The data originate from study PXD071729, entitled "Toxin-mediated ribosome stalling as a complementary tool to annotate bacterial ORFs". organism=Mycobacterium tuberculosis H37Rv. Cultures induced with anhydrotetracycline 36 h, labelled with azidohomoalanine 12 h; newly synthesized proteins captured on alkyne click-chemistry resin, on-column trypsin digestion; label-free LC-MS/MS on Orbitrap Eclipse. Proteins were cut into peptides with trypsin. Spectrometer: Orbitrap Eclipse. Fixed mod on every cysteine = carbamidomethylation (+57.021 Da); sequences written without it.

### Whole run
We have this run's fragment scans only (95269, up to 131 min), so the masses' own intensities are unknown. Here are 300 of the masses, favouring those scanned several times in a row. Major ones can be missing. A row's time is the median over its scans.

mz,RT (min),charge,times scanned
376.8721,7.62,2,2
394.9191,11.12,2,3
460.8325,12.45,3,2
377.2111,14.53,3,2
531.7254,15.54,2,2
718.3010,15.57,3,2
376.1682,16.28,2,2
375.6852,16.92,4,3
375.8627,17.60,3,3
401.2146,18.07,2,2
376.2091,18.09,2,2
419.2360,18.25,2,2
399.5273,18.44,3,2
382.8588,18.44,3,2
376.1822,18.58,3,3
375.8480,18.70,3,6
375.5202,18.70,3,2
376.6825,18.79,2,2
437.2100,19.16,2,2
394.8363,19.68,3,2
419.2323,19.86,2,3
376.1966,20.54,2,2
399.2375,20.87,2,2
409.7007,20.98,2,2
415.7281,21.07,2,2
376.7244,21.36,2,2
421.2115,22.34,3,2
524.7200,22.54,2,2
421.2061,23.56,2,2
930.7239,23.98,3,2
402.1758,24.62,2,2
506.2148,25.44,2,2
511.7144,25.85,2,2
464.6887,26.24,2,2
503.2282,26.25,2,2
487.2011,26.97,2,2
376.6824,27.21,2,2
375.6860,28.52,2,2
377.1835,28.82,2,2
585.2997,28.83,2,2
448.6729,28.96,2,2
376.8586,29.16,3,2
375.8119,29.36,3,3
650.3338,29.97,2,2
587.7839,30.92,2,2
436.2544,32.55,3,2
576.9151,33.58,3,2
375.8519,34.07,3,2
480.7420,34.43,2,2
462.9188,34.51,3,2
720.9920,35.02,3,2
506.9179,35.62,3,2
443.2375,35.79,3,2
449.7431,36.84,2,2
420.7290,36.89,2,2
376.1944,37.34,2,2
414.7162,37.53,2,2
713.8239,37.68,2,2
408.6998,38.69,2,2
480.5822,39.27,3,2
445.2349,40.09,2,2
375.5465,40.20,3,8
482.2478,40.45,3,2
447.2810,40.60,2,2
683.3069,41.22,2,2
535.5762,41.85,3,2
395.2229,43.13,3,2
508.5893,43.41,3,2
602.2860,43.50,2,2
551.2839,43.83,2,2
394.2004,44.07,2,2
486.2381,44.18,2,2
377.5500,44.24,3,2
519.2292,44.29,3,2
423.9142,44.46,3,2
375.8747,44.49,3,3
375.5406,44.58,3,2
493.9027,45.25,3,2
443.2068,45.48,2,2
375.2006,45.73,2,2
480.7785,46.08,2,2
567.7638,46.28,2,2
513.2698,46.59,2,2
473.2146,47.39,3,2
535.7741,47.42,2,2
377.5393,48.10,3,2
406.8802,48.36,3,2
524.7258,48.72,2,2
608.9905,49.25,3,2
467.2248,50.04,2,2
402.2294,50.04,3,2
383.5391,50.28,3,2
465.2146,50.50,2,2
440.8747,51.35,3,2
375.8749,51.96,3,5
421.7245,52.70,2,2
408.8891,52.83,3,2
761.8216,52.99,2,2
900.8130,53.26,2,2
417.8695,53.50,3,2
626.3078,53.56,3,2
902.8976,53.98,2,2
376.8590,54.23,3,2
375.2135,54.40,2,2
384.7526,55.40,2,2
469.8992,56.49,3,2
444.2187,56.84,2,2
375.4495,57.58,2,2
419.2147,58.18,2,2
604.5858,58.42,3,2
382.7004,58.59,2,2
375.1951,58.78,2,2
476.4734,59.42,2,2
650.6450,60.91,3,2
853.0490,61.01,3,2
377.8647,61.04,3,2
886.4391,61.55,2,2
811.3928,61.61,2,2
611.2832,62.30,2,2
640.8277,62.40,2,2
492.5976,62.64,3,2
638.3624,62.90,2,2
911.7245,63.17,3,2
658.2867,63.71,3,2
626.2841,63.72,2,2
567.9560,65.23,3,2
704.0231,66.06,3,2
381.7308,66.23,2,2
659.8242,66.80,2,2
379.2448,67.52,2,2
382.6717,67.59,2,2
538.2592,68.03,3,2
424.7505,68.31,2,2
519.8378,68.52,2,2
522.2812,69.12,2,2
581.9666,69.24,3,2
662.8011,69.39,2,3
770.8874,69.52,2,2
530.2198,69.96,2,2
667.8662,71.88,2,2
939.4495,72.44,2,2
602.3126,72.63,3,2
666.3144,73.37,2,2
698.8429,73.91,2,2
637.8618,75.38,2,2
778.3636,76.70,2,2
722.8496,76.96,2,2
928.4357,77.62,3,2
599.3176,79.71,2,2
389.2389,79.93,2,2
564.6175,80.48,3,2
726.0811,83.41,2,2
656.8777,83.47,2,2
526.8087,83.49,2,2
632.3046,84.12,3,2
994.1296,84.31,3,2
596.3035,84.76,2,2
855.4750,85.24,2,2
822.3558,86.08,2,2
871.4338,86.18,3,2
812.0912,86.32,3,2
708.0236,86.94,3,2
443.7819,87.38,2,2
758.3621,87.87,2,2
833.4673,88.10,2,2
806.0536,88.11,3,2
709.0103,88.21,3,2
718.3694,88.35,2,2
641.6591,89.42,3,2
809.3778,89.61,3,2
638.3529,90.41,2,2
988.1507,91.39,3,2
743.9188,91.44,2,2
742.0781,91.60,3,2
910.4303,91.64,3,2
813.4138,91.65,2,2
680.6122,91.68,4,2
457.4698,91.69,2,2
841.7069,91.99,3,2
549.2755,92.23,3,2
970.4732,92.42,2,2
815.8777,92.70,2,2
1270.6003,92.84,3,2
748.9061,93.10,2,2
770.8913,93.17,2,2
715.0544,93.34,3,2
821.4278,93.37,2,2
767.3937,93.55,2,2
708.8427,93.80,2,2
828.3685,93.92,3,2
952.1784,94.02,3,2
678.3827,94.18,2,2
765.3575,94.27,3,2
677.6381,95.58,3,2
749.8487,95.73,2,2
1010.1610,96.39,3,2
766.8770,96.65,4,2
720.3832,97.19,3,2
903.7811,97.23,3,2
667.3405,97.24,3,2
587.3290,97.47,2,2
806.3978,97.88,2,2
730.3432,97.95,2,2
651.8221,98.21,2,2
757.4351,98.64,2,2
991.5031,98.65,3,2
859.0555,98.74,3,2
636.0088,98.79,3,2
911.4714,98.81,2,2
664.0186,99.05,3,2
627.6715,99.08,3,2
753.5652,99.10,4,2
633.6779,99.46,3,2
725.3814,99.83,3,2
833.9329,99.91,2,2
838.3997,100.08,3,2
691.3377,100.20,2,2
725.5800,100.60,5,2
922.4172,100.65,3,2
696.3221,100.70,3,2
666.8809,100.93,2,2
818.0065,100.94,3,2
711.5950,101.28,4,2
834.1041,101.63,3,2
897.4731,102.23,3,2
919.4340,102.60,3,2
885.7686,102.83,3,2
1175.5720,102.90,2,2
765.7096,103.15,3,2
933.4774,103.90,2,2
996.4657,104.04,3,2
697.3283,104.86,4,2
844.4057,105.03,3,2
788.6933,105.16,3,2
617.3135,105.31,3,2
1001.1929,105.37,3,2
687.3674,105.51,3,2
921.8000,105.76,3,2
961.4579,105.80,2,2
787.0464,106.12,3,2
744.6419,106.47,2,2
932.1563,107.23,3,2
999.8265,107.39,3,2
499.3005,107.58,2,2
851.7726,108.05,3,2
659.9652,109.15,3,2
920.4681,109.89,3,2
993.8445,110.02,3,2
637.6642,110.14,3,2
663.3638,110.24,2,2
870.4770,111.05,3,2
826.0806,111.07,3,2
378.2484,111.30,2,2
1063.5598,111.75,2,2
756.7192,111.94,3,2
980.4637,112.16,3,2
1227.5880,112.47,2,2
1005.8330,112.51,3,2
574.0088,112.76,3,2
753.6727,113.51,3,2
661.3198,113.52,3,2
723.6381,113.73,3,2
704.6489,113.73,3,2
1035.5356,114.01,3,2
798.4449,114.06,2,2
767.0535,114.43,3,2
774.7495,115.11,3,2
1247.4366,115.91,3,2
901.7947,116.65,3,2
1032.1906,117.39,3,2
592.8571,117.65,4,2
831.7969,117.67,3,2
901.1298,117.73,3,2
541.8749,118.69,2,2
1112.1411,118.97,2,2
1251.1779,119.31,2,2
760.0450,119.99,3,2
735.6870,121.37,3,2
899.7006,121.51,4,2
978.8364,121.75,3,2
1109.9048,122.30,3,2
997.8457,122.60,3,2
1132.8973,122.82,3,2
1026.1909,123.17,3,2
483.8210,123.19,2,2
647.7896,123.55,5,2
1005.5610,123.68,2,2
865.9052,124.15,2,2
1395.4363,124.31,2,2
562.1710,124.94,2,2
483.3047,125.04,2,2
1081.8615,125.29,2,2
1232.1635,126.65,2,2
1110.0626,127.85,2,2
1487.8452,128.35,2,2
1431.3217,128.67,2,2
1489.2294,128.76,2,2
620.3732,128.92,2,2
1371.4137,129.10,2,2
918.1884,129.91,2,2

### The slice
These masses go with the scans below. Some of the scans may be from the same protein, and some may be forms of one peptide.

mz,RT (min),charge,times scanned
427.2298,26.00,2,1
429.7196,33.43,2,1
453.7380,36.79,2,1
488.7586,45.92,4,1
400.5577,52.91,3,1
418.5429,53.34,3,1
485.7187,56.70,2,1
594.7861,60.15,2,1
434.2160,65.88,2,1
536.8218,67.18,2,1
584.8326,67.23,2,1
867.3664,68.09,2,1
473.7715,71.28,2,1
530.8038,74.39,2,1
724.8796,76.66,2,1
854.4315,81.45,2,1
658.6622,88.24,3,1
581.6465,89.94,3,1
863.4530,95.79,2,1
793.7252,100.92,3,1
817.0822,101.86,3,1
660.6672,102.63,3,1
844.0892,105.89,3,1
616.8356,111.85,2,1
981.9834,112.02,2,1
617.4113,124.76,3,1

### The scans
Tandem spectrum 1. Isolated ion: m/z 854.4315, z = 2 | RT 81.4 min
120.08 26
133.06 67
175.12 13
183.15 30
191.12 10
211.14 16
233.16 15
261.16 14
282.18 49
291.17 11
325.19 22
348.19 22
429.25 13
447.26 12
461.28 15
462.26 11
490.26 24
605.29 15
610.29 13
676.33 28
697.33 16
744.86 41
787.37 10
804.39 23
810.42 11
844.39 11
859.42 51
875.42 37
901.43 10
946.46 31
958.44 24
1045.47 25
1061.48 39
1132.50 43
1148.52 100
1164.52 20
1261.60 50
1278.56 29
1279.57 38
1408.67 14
Annotation:
291.17 y3 +SGK
490.26 y5 +AQ
605.29 y6 +D
676.33 y7 +A
804.39 y8 +Q
875.42 y9 +A
946.46 y10 +A
1061.48 y11 +D
1148.52 y12 +S
1261.60 y13 +L
1408.67 y14 +F
447.26 b4
787.37 y8-NH3
282.18 b3-H2O
429.25 b4-H2O
233.16 internal LF-CO
261.16 internal LF
348.19 internal SLF
461.28 internal SLFL
120.08 Imm-F
ID: VSLFLSDAAQADAQSGK 99%

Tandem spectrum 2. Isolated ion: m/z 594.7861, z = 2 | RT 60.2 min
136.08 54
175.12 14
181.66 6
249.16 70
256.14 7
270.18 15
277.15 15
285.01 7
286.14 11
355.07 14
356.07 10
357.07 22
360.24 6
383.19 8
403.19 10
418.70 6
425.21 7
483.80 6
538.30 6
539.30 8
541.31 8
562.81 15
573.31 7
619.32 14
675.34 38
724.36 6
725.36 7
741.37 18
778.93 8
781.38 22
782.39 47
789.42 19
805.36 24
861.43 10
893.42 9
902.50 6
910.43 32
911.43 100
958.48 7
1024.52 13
Annotation:
175.12 y1 +R
675.34 y7
861.43 y8 +W
958.48 y9 +P
ID: (ac)-TSPWPAGSTSR 85%; or something else 15%
Another precursor seems to contribute: YLEGGELSYR/2 at m/z 593.79, with b2 277.15, y3 425.21, y4 538.30, y6 724.36, y7 781.38, y8 910.43

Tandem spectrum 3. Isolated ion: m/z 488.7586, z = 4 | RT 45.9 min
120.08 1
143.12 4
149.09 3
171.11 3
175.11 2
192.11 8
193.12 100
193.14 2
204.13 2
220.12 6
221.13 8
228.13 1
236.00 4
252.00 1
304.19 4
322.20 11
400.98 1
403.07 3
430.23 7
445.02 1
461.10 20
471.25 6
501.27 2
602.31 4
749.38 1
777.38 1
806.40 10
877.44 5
Annotation: -
ID: none found

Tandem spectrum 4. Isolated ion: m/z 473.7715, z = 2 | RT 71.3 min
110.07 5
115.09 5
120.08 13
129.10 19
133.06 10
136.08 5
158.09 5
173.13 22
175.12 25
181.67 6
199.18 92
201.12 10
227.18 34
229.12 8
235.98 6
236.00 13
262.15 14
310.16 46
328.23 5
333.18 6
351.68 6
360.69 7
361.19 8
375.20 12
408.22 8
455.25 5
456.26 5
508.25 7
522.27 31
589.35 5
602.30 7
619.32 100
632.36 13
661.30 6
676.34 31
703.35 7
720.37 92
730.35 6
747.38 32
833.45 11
Annotation:
175.12 y1 +R
375.20 y3 +AE
522.27 y4 +F
619.32 y5 +P
310.16 y5++
720.37 y6 +T
360.69 y6++
833.45 y7 +I
227.18 b2 +LI
328.23 b3 +T
158.09 y1-NH3
602.30 y5-NH3
351.68 y6-H2O++
408.22 y7-H2O++
199.18 a2
120.08 Imm-F
ID: LITPFAER 99%

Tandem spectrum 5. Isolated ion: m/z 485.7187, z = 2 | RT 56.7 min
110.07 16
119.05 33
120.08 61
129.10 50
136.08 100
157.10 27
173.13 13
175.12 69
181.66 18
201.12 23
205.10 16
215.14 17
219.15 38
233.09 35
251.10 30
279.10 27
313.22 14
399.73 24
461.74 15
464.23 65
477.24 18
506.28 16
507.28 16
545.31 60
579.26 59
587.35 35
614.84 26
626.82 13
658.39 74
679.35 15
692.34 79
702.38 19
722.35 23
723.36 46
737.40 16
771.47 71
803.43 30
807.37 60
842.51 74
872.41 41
Annotation:
175.12 y1 +R
464.23 y4 +SAM
579.26 y5 +D
692.34 y6 +L
807.37 y7 +D
279.10 b2 +YD
251.10 a2
136.08 Imm-Y
ID: YDLDSAMR 99%

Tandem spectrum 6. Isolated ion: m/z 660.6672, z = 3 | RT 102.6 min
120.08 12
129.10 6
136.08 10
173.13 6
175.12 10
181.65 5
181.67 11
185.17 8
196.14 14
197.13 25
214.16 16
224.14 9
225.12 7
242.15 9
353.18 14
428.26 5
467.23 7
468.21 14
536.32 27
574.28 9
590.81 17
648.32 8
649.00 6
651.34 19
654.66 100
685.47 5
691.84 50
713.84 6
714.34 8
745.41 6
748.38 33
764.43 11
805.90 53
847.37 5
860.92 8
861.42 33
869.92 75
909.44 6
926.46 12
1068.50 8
Annotation:
175.12 y1 +R
536.32 y4 +LFT
651.34 y5 +D
764.43 y6 +L
590.81 y9++ +REM
648.32 y10++ +D
691.84 y11++ +S
748.38 y12++ +L
805.90 y13++ +D
869.92 y14++ +Q
926.46 y15++ +L
242.15 b2 +QL
860.92 y14-H2O++
861.42 y14-NH3++
224.14 b2-H2O
225.12 b2-NH3
353.18 b3-NH3
467.23 b4-H2O
468.21 b4-NH3
1068.50 b9-NH3
713.84 b12-H2O++
714.34 b12-NH3++
214.16 a2
654.66 prec-H2O+++
120.08 Imm-F
ID: QLQDLSDREMLDLFTR 99%

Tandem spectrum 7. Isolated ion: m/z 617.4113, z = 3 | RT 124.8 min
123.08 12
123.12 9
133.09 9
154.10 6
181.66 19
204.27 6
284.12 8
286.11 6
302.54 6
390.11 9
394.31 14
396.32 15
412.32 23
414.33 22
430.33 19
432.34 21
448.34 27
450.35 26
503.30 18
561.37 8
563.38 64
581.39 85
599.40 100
Annotation: -
ID: no confident match

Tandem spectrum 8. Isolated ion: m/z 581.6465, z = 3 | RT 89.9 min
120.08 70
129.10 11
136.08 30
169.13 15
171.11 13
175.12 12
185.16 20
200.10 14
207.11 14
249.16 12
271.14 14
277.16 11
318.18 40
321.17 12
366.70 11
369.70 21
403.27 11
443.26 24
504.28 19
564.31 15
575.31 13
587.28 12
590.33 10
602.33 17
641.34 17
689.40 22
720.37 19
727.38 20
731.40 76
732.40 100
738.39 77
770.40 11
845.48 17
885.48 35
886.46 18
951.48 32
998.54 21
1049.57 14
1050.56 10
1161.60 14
Annotation:
504.28 y6
641.34 y7 +H
321.17 y7++
738.39 y8 +P
369.70 y8++
998.54 y10 +IF
1161.60 y11 +Y
200.10 b2 +QA
271.14 b3 +A
129.10 y1-H2O
720.37 y8-H2O
564.31 b6-H2O
727.38 b7-H2O
120.08 Imm-F
136.08 Imm-Y
ID: QAAPTLYIFPHAGGTAK 90%

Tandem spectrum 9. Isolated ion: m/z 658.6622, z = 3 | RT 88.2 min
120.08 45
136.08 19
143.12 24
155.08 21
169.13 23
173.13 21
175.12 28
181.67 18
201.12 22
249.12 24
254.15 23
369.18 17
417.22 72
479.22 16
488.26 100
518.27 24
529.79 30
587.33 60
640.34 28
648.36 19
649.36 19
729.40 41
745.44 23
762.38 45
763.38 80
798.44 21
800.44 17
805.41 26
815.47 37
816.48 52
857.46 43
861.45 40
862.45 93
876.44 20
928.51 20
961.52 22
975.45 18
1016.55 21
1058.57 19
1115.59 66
Annotation:
175.12 y1 +R
417.22 y4 +GQG
488.26 y5 +A
587.33 y6 +V
729.40 y8 +AA
800.44 y9 +A
857.46 y10 +G
928.51 y11 +A
975.45 b10
369.18 internal PEAA
136.08 Imm-Y
ID: GGTYLDPEAAAAGAAAVAGQGR 90%

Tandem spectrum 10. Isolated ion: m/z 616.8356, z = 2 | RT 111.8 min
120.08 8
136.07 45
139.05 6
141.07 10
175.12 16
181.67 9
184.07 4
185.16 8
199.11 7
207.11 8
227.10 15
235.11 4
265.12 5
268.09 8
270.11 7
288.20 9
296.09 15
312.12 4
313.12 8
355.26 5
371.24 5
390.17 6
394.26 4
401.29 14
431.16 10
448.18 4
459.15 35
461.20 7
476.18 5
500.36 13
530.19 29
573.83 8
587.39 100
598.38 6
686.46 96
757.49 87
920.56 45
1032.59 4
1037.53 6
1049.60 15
Annotation:
175.12 y1 +R
288.20 y2 +L
401.29 y3 +L
500.36 y4 +V
757.49 y7 +GSL
476.18 b4
459.15 b4-NH3
448.18 a4
ID: (ac)-M(ox)ANTGSLVLLR 60%; or something else 40%

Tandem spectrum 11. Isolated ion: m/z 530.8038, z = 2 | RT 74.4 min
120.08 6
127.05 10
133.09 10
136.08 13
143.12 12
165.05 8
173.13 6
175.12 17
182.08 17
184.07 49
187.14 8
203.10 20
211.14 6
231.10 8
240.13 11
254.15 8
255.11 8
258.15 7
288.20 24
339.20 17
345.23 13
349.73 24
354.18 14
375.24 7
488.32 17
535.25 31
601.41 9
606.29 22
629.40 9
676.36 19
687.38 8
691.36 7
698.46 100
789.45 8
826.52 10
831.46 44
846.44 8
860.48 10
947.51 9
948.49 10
Annotation:
175.12 y1 +R
676.36 y6
789.45 y7 +I
860.48 y8 +A
947.51 y9 +S
254.15 b3-H2O
173.13 a2
ID: LSAIAELTSR 90%

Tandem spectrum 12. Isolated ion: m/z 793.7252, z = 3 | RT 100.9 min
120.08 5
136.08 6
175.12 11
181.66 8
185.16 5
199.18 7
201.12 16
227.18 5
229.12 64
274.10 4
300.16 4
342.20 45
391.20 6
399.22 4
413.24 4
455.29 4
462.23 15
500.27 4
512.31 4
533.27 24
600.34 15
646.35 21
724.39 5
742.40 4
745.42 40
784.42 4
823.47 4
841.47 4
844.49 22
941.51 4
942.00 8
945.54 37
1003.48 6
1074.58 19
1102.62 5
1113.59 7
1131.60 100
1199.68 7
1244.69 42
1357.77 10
Annotation:
175.12 y1 +R
1003.48 b9
120.08 Imm-F
ID: LAPAFTDTWVATTDNDANVLSR selected as M+1 30%; or something else 70%

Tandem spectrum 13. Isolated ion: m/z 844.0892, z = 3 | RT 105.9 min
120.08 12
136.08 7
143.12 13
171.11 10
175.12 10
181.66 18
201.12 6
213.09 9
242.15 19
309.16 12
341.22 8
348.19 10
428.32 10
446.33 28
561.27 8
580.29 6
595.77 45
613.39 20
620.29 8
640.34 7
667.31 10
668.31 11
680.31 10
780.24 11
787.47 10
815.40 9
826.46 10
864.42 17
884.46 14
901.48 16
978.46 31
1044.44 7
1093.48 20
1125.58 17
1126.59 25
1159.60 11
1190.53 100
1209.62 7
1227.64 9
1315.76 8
Annotation:
620.29 y6
864.42 y8 +PF
978.46 y10 +GG
1093.48 y11 +D
1190.53 y12 +P
595.77 y12++
815.40 y17++
171.11 b2 +GL
242.15 b3 +A
341.22 b4 +V
901.48 b9
1126.59 b12 +PAG
1227.64 b13 +T
884.46 b9-NH3
1209.62 b13-H2O
143.12 a2
213.09 internal PD
120.08 Imm-F
ID: GLAVFDANLPAGTLPDGGPFTEAGDK 90%

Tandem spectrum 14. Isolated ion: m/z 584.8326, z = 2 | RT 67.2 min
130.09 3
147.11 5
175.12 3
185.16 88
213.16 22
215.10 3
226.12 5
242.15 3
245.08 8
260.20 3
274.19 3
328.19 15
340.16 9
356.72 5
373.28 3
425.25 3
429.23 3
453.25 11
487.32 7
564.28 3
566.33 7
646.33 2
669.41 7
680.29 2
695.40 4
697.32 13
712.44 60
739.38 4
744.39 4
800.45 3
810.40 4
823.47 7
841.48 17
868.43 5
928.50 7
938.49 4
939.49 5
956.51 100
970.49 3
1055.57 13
Annotation:
175.12 y1 +R
841.48 y7
956.51 y8 +D
1055.57 y9 +V
213.16 b2 +LV
328.19 b3 +D
823.47 y7-H2O
938.49 y8-H2O
939.49 y8-NH3
185.16 a2
215.10 internal VD
ID: LVDDLLLPDR 90%

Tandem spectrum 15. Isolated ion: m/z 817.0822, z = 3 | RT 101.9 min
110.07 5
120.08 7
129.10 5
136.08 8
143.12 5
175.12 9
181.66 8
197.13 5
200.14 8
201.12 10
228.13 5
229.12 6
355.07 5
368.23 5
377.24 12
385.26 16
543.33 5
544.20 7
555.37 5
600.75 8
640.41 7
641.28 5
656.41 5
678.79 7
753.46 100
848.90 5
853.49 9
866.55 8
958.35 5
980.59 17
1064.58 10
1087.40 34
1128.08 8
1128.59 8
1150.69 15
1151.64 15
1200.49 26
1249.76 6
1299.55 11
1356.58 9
Annotation:
175.12 y1 +R
385.26 y3 +PL
555.37 y5 +GI
656.41 y6 +T
753.46 y7 +P
377.24 y7++
866.55 y8 +I
980.59 y9 +N
1150.69 y11 +GL
1249.76 y12 +V
641.28 b5
958.35 b8 +SDD
1087.40 b9 +E
544.20 b9++
1200.49 b10 +I
600.75 b10++
1299.55 b11 +V
1356.58 b12 +G
678.79 b12++
848.90 b15++ +LNI
368.23 y3-NH3
200.14 internal LN-CO
201.12 internal LD-CO
228.13 internal LN
229.12 internal LD
110.07 Imm-H
ID: HLDQM(ox)SDDEIVGLNIPTGIPLR 99%

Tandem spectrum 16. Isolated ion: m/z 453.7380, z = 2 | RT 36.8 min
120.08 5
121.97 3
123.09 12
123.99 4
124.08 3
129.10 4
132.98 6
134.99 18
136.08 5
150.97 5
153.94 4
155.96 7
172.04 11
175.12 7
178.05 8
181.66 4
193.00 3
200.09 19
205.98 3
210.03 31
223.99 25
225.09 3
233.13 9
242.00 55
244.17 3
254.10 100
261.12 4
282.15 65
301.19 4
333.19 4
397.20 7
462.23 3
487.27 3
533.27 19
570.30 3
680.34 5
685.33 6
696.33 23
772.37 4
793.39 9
Annotation:
175.12 y1 +R
333.19 y3 +AS
462.23 y4 +E
533.27 y5 +A
696.33 y6 +Y
793.39 y7 +P
397.20 y7++
136.08 Imm-Y
ID: IPYAEASR 99%

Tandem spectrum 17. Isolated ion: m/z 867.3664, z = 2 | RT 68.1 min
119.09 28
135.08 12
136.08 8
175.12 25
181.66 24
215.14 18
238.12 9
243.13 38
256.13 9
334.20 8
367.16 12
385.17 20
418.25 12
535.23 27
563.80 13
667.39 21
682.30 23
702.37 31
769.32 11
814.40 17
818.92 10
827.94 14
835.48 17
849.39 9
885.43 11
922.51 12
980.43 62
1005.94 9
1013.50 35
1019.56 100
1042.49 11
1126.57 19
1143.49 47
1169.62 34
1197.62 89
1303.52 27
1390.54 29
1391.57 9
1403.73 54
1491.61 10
Annotation:
175.12 y1 +R
535.23 y5
682.30 y6 +F
769.32 y7 +S
385.17 y7++
980.43 y9 +NP
1143.49 y10 +Y
1303.52 y11 +C
1390.54 y12 +S
1491.61 y13 +T
243.13 b2 +LE
215.14 a2
136.08 Imm-Y
ID: LETSCYNPSFGGMDR 99%
Another precursor seems to contribute: LRAEEASGAQLAPGTEPSPAPLGQPR/3 at m/z 867.45, with y6 667.39, b8 814.40, y8 835.48, y9 922.51, b10 1013.50, y10 1019.56, b12 1197.62, y14 1403.73

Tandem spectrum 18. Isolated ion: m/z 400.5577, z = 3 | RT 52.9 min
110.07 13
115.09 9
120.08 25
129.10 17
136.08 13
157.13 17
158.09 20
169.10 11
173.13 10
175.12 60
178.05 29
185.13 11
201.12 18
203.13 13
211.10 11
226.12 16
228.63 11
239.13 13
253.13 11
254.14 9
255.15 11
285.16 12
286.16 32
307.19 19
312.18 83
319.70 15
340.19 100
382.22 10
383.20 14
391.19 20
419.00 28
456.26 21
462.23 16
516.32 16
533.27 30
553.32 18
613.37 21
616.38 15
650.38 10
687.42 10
Annotation:
175.12 y1 +R
391.19 y3 +TD
462.23 y4 +A
533.27 y5 +A
185.13 b2 +AL
456.26 b4 +RD
228.63 b4++
553.32 b5 +P
158.09 y1-NH3
157.13 a2
ID: ALRDPLAATDR selected as M+1 99%

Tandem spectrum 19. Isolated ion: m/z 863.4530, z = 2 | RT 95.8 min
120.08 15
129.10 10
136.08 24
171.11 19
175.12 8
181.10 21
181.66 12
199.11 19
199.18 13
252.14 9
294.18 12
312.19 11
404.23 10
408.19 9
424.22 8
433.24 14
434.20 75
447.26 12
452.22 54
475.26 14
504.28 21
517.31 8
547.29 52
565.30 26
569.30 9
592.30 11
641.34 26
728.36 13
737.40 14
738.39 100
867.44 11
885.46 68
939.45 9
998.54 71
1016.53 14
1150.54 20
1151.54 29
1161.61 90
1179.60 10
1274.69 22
Relative to scan 8, this peptide measures about 17.03 Da lighter. Recurring here: scan 8's y6, y7, y8, y10 and y11.
Annotation:
433.24 y5
504.28 y6 +A
641.34 y7 +H
738.39 y8 +P
885.46 y9 +F
998.54 y10 +I
1161.61 y11 +Y
1274.69 y12 +L
452.22 b5
565.30 b6 +L
728.36 b7 +Y
129.10 y1-H2O
434.20 b5-H2O
547.29 b6-H2O
424.22 a5
171.11 internal PT-CO
181.10 internal PT-H2O
199.11 internal PT
294.18 internal PTL-H2O
312.19 internal PTL
475.26 internal PTLY
120.08 Imm-F
136.08 Imm-Y
ID: (pyro)-QAAPTLYIFPHAGGTAK 98%

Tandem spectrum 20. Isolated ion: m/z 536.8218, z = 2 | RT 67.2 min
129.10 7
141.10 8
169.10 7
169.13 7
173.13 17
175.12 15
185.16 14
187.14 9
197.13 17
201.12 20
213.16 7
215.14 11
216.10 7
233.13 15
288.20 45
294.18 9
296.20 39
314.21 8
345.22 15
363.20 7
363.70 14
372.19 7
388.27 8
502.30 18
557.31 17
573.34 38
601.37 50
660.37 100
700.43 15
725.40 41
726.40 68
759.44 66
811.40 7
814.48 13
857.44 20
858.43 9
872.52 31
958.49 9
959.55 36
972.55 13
Annotation:
175.12 y1 +R
573.34 y5
660.37 y6 +S
759.44 y7 +V
872.52 y8 +L
959.55 y9 +S
201.12 b2 +IS
314.21 b3 +L
296.20 b3-H2O
173.13 a2
185.16 internal LV-CO
213.16 internal LV
ID: ISLVSPTTVR 99%
Another precursor seems to contribute: VGTNVVVDLR/2 at m/z 536.31, with y2 288.20, b4 372.19, y4 502.30, y5 601.37, y6 700.43, y7 814.48, y9 972.55

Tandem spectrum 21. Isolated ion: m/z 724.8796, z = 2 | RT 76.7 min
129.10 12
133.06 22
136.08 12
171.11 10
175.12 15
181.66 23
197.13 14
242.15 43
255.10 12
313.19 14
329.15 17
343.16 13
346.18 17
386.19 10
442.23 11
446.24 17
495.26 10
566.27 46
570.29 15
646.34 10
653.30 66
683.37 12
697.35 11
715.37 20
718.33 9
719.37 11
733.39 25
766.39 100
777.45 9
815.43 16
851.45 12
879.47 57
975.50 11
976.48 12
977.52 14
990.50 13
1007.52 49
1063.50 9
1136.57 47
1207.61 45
Annotation:
175.12 y1 +R
346.18 y3 +GN
566.27 y5 +GY
653.30 y6 +S
766.39 y7 +L
879.47 y8 +I
1007.52 y9 +Q
1136.57 y10 +E
1207.61 y11 +A
242.15 b3 +AAV
313.19 b4 +A
442.23 b5 +E
570.29 b6 +Q
683.37 b7 +I
990.50 y9-NH3
495.26 y9-H2O++
171.11 internal AV
329.15 internal AEQ
136.08 Imm-Y
ID: AAVAEQILSGYGNR 99%

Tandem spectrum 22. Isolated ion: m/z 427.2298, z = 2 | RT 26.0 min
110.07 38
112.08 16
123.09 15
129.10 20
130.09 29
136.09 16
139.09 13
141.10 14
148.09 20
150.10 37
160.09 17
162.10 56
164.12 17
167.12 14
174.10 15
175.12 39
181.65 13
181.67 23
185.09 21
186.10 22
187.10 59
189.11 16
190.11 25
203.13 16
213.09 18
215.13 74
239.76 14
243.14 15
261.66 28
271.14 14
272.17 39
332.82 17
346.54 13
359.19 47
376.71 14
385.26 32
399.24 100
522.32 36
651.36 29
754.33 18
Annotation:
175.12 y1 +R
272.17 y2 +P
385.26 y3 +L
522.32 y4 +H
261.66 y4++
651.36 y5 +E
376.71 y6++ +T
185.09 b2-H2O
110.07 Imm-H
ID: TTEHLPR 99%

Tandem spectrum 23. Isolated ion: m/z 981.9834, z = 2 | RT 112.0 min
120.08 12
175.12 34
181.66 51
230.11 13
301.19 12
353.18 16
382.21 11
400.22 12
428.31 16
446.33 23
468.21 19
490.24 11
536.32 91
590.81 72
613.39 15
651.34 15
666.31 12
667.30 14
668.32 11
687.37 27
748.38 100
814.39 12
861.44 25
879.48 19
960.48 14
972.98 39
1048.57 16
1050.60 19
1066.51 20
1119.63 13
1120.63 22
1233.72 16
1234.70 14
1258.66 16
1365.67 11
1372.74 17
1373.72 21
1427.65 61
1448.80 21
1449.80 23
Against scan 6, the neutral mass is about 17.03 Da lighter. Recurring here: scan 6's y1, y4, y5, y9++ and y12++.
Annotation:
175.12 y1 +R
536.32 y4 +LFT
651.34 y5 +D
590.81 y9++
748.38 y12++ +LSD
353.18 b3 +(pyro)-QLQ
468.21 b4 +D
668.32 b6 +LS
1427.65 b12
972.98 prec-H2O++
120.08 Imm-F
ID: (pyro)-QLQDLSDREMLDLFTR 90%

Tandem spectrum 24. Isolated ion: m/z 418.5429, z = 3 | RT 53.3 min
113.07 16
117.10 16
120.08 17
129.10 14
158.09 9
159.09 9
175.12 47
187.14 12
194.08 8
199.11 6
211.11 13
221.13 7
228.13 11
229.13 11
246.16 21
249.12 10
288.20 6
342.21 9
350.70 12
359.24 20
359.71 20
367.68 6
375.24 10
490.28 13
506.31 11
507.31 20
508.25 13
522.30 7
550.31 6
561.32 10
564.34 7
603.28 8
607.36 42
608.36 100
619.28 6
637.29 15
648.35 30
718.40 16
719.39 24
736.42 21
Annotation:
175.12 y1 +R
288.20 y2 +I
375.24 y3 +S
522.30 y4 +F
603.28 b5
158.09 y1-NH3
120.08 Imm-F
ID: DRTTEEFSIR 99%
Another precursor seems to contribute: GMSAMLAR/2 at m/z 418.71, with y2 246.16, y3 359.24, y4 490.28, y5 561.32, y6 648.35

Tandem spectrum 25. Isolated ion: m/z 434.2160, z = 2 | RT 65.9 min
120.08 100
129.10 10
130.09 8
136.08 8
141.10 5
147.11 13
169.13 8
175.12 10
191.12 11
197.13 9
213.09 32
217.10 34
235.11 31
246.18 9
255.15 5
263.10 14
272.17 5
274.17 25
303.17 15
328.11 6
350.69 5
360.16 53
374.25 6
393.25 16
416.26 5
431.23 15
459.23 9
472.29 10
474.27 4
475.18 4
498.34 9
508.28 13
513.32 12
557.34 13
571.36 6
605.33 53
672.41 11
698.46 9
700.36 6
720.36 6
Annotation:
147.11 y1 +K
246.18 y2 +V
393.25 y3 +F
508.28 y4 +D
605.33 y5 +P
303.17 y5++
720.36 y6 +D
263.10 b2 +FD
360.16 b3 +P
475.18 b4 +D
129.10 y1-H2O
130.09 y1-NH3
235.11 a2
213.09 internal DP
328.11 internal DPD
459.23 internal PDFV
120.08 Imm-F
ID: FDPDFVK 99%

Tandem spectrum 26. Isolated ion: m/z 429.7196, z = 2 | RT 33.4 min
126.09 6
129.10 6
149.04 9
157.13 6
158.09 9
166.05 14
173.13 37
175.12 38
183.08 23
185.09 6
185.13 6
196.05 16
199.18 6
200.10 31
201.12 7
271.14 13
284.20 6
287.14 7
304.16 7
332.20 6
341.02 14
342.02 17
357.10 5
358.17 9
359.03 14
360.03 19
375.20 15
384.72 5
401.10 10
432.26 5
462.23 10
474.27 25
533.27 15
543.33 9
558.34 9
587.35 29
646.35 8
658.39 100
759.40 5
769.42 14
Annotation:
175.12 y1 +R
462.23 y4 +ATD
533.27 y5 +A
646.35 y6 +L
158.09 y1-NH3
185.09 a2
ID: DPLAATDR 85%; or something else 15%
Another precursor seems to contribute: AQALVAER/2 at m/z 429.25, with b2 200.10, b3 271.14, y2 304.16, y3 375.20, y4 474.27, y5 587.35, y6 658.39

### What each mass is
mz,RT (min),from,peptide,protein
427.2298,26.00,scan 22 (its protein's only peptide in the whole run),TTEHLPR,vapC27 (rests on one peptide)
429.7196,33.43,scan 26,DPLAATDR,DUF3152 domain-containing protein (A0ABD4Q379)
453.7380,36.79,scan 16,IPYAEASR,alkX
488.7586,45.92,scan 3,not assigned,-
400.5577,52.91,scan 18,ALRDPLAATDR selected as M+1,DUF3152 domain-containing protein (A0ABD4Q379)
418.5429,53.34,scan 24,DRTTEEFSIR,tesA
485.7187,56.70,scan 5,YDLDSAMR,gpmA
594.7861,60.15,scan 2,(ac)-TSPWPAGSTSR,DUF3152 domain-containing protein (A0ABD4Q379)
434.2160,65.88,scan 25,FDPDFVK,DUF3152 domain-containing protein (A0ABD4Q379)
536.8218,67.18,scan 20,ISLVSPTTVR,DUF3152 domain-containing protein (A0ABD4Q379)
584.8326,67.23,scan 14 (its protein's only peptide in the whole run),LVDDLLLPDR,Uncharacterized protein (A0A655JQT3) (rests on one peptide)
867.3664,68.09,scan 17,LETSCYNPSFGGMDR,DUF3152 domain-containing protein (A0ABD4Q379)
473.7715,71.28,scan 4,LITPFAER,alkX
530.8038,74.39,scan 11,LSAIAELTSR,Rv3776 (or a close relative)
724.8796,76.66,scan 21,AAVAEQILSGYGNR,octT
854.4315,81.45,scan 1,VSLFLSDAAQADAQSGK,Uncharacterized protein (O33181)
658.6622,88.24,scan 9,GGTYLDPEAAAAGAAAVAGQGR,gpmA
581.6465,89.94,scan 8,QAAPTLYIFPHAGGTAK,tesA
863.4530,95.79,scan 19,(pyro)-QAAPTLYIFPHAGGTAK,tesA
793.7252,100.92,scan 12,LAPAFTDTWVATTDNDANVLSR selected as M+1 (only a guess),"alkX, if the peptide is right"
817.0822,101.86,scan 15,HLDQM(ox)SDDEIVGLNIPTGIPLR,gpmA
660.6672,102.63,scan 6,QLQDLSDREMLDLFTR,tesA
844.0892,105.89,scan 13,GLAVFDANLPAGTLPDGGPFTEAGDK,DUF3152 domain-containing protein (A0ABD4Q379)
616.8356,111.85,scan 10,(ac)-M(ox)ANTGSLVLLR (uncertain),"gpmA, if the peptide is right"
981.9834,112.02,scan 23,(pyro)-QLQDLSDREMLDLFTR,tesA
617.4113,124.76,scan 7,not assigned,-

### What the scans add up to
- Scans 2, 13, 17, 18, 20, 25 and 26: 7 peptides of DUF3152 domain-containing protein (J8J21_06885, A0ABD4Q379). These scans cover residues 2-12, 26-36, 117-142, 217-226, 235-249 and 320-326 of its 342 residues.
- Scans 4 and 16: 2 peptides of HTH-type transcriptional regulator AlkX (alkX, O05892). These scans cover residues 14-21 and 197-204 of its 211 residues. Scan 12 may belong here too.
- Scans 5, 9 and 15: 3 peptides of 2,3-bisphosphoglycerate-dependent phosphoglycerate mutase (gpmA, P9WIC9). These scans cover residues 193-222 and 227-248 of its 249 residues. Scan 10 may belong here too.
- Scans 6, 8, 19, 23 and 24: 3 peptides of Thioesterase TesA (tesA, P9WQD5). These scans cover residues 26-42, 142-157 and 221-230 of its 261 residues.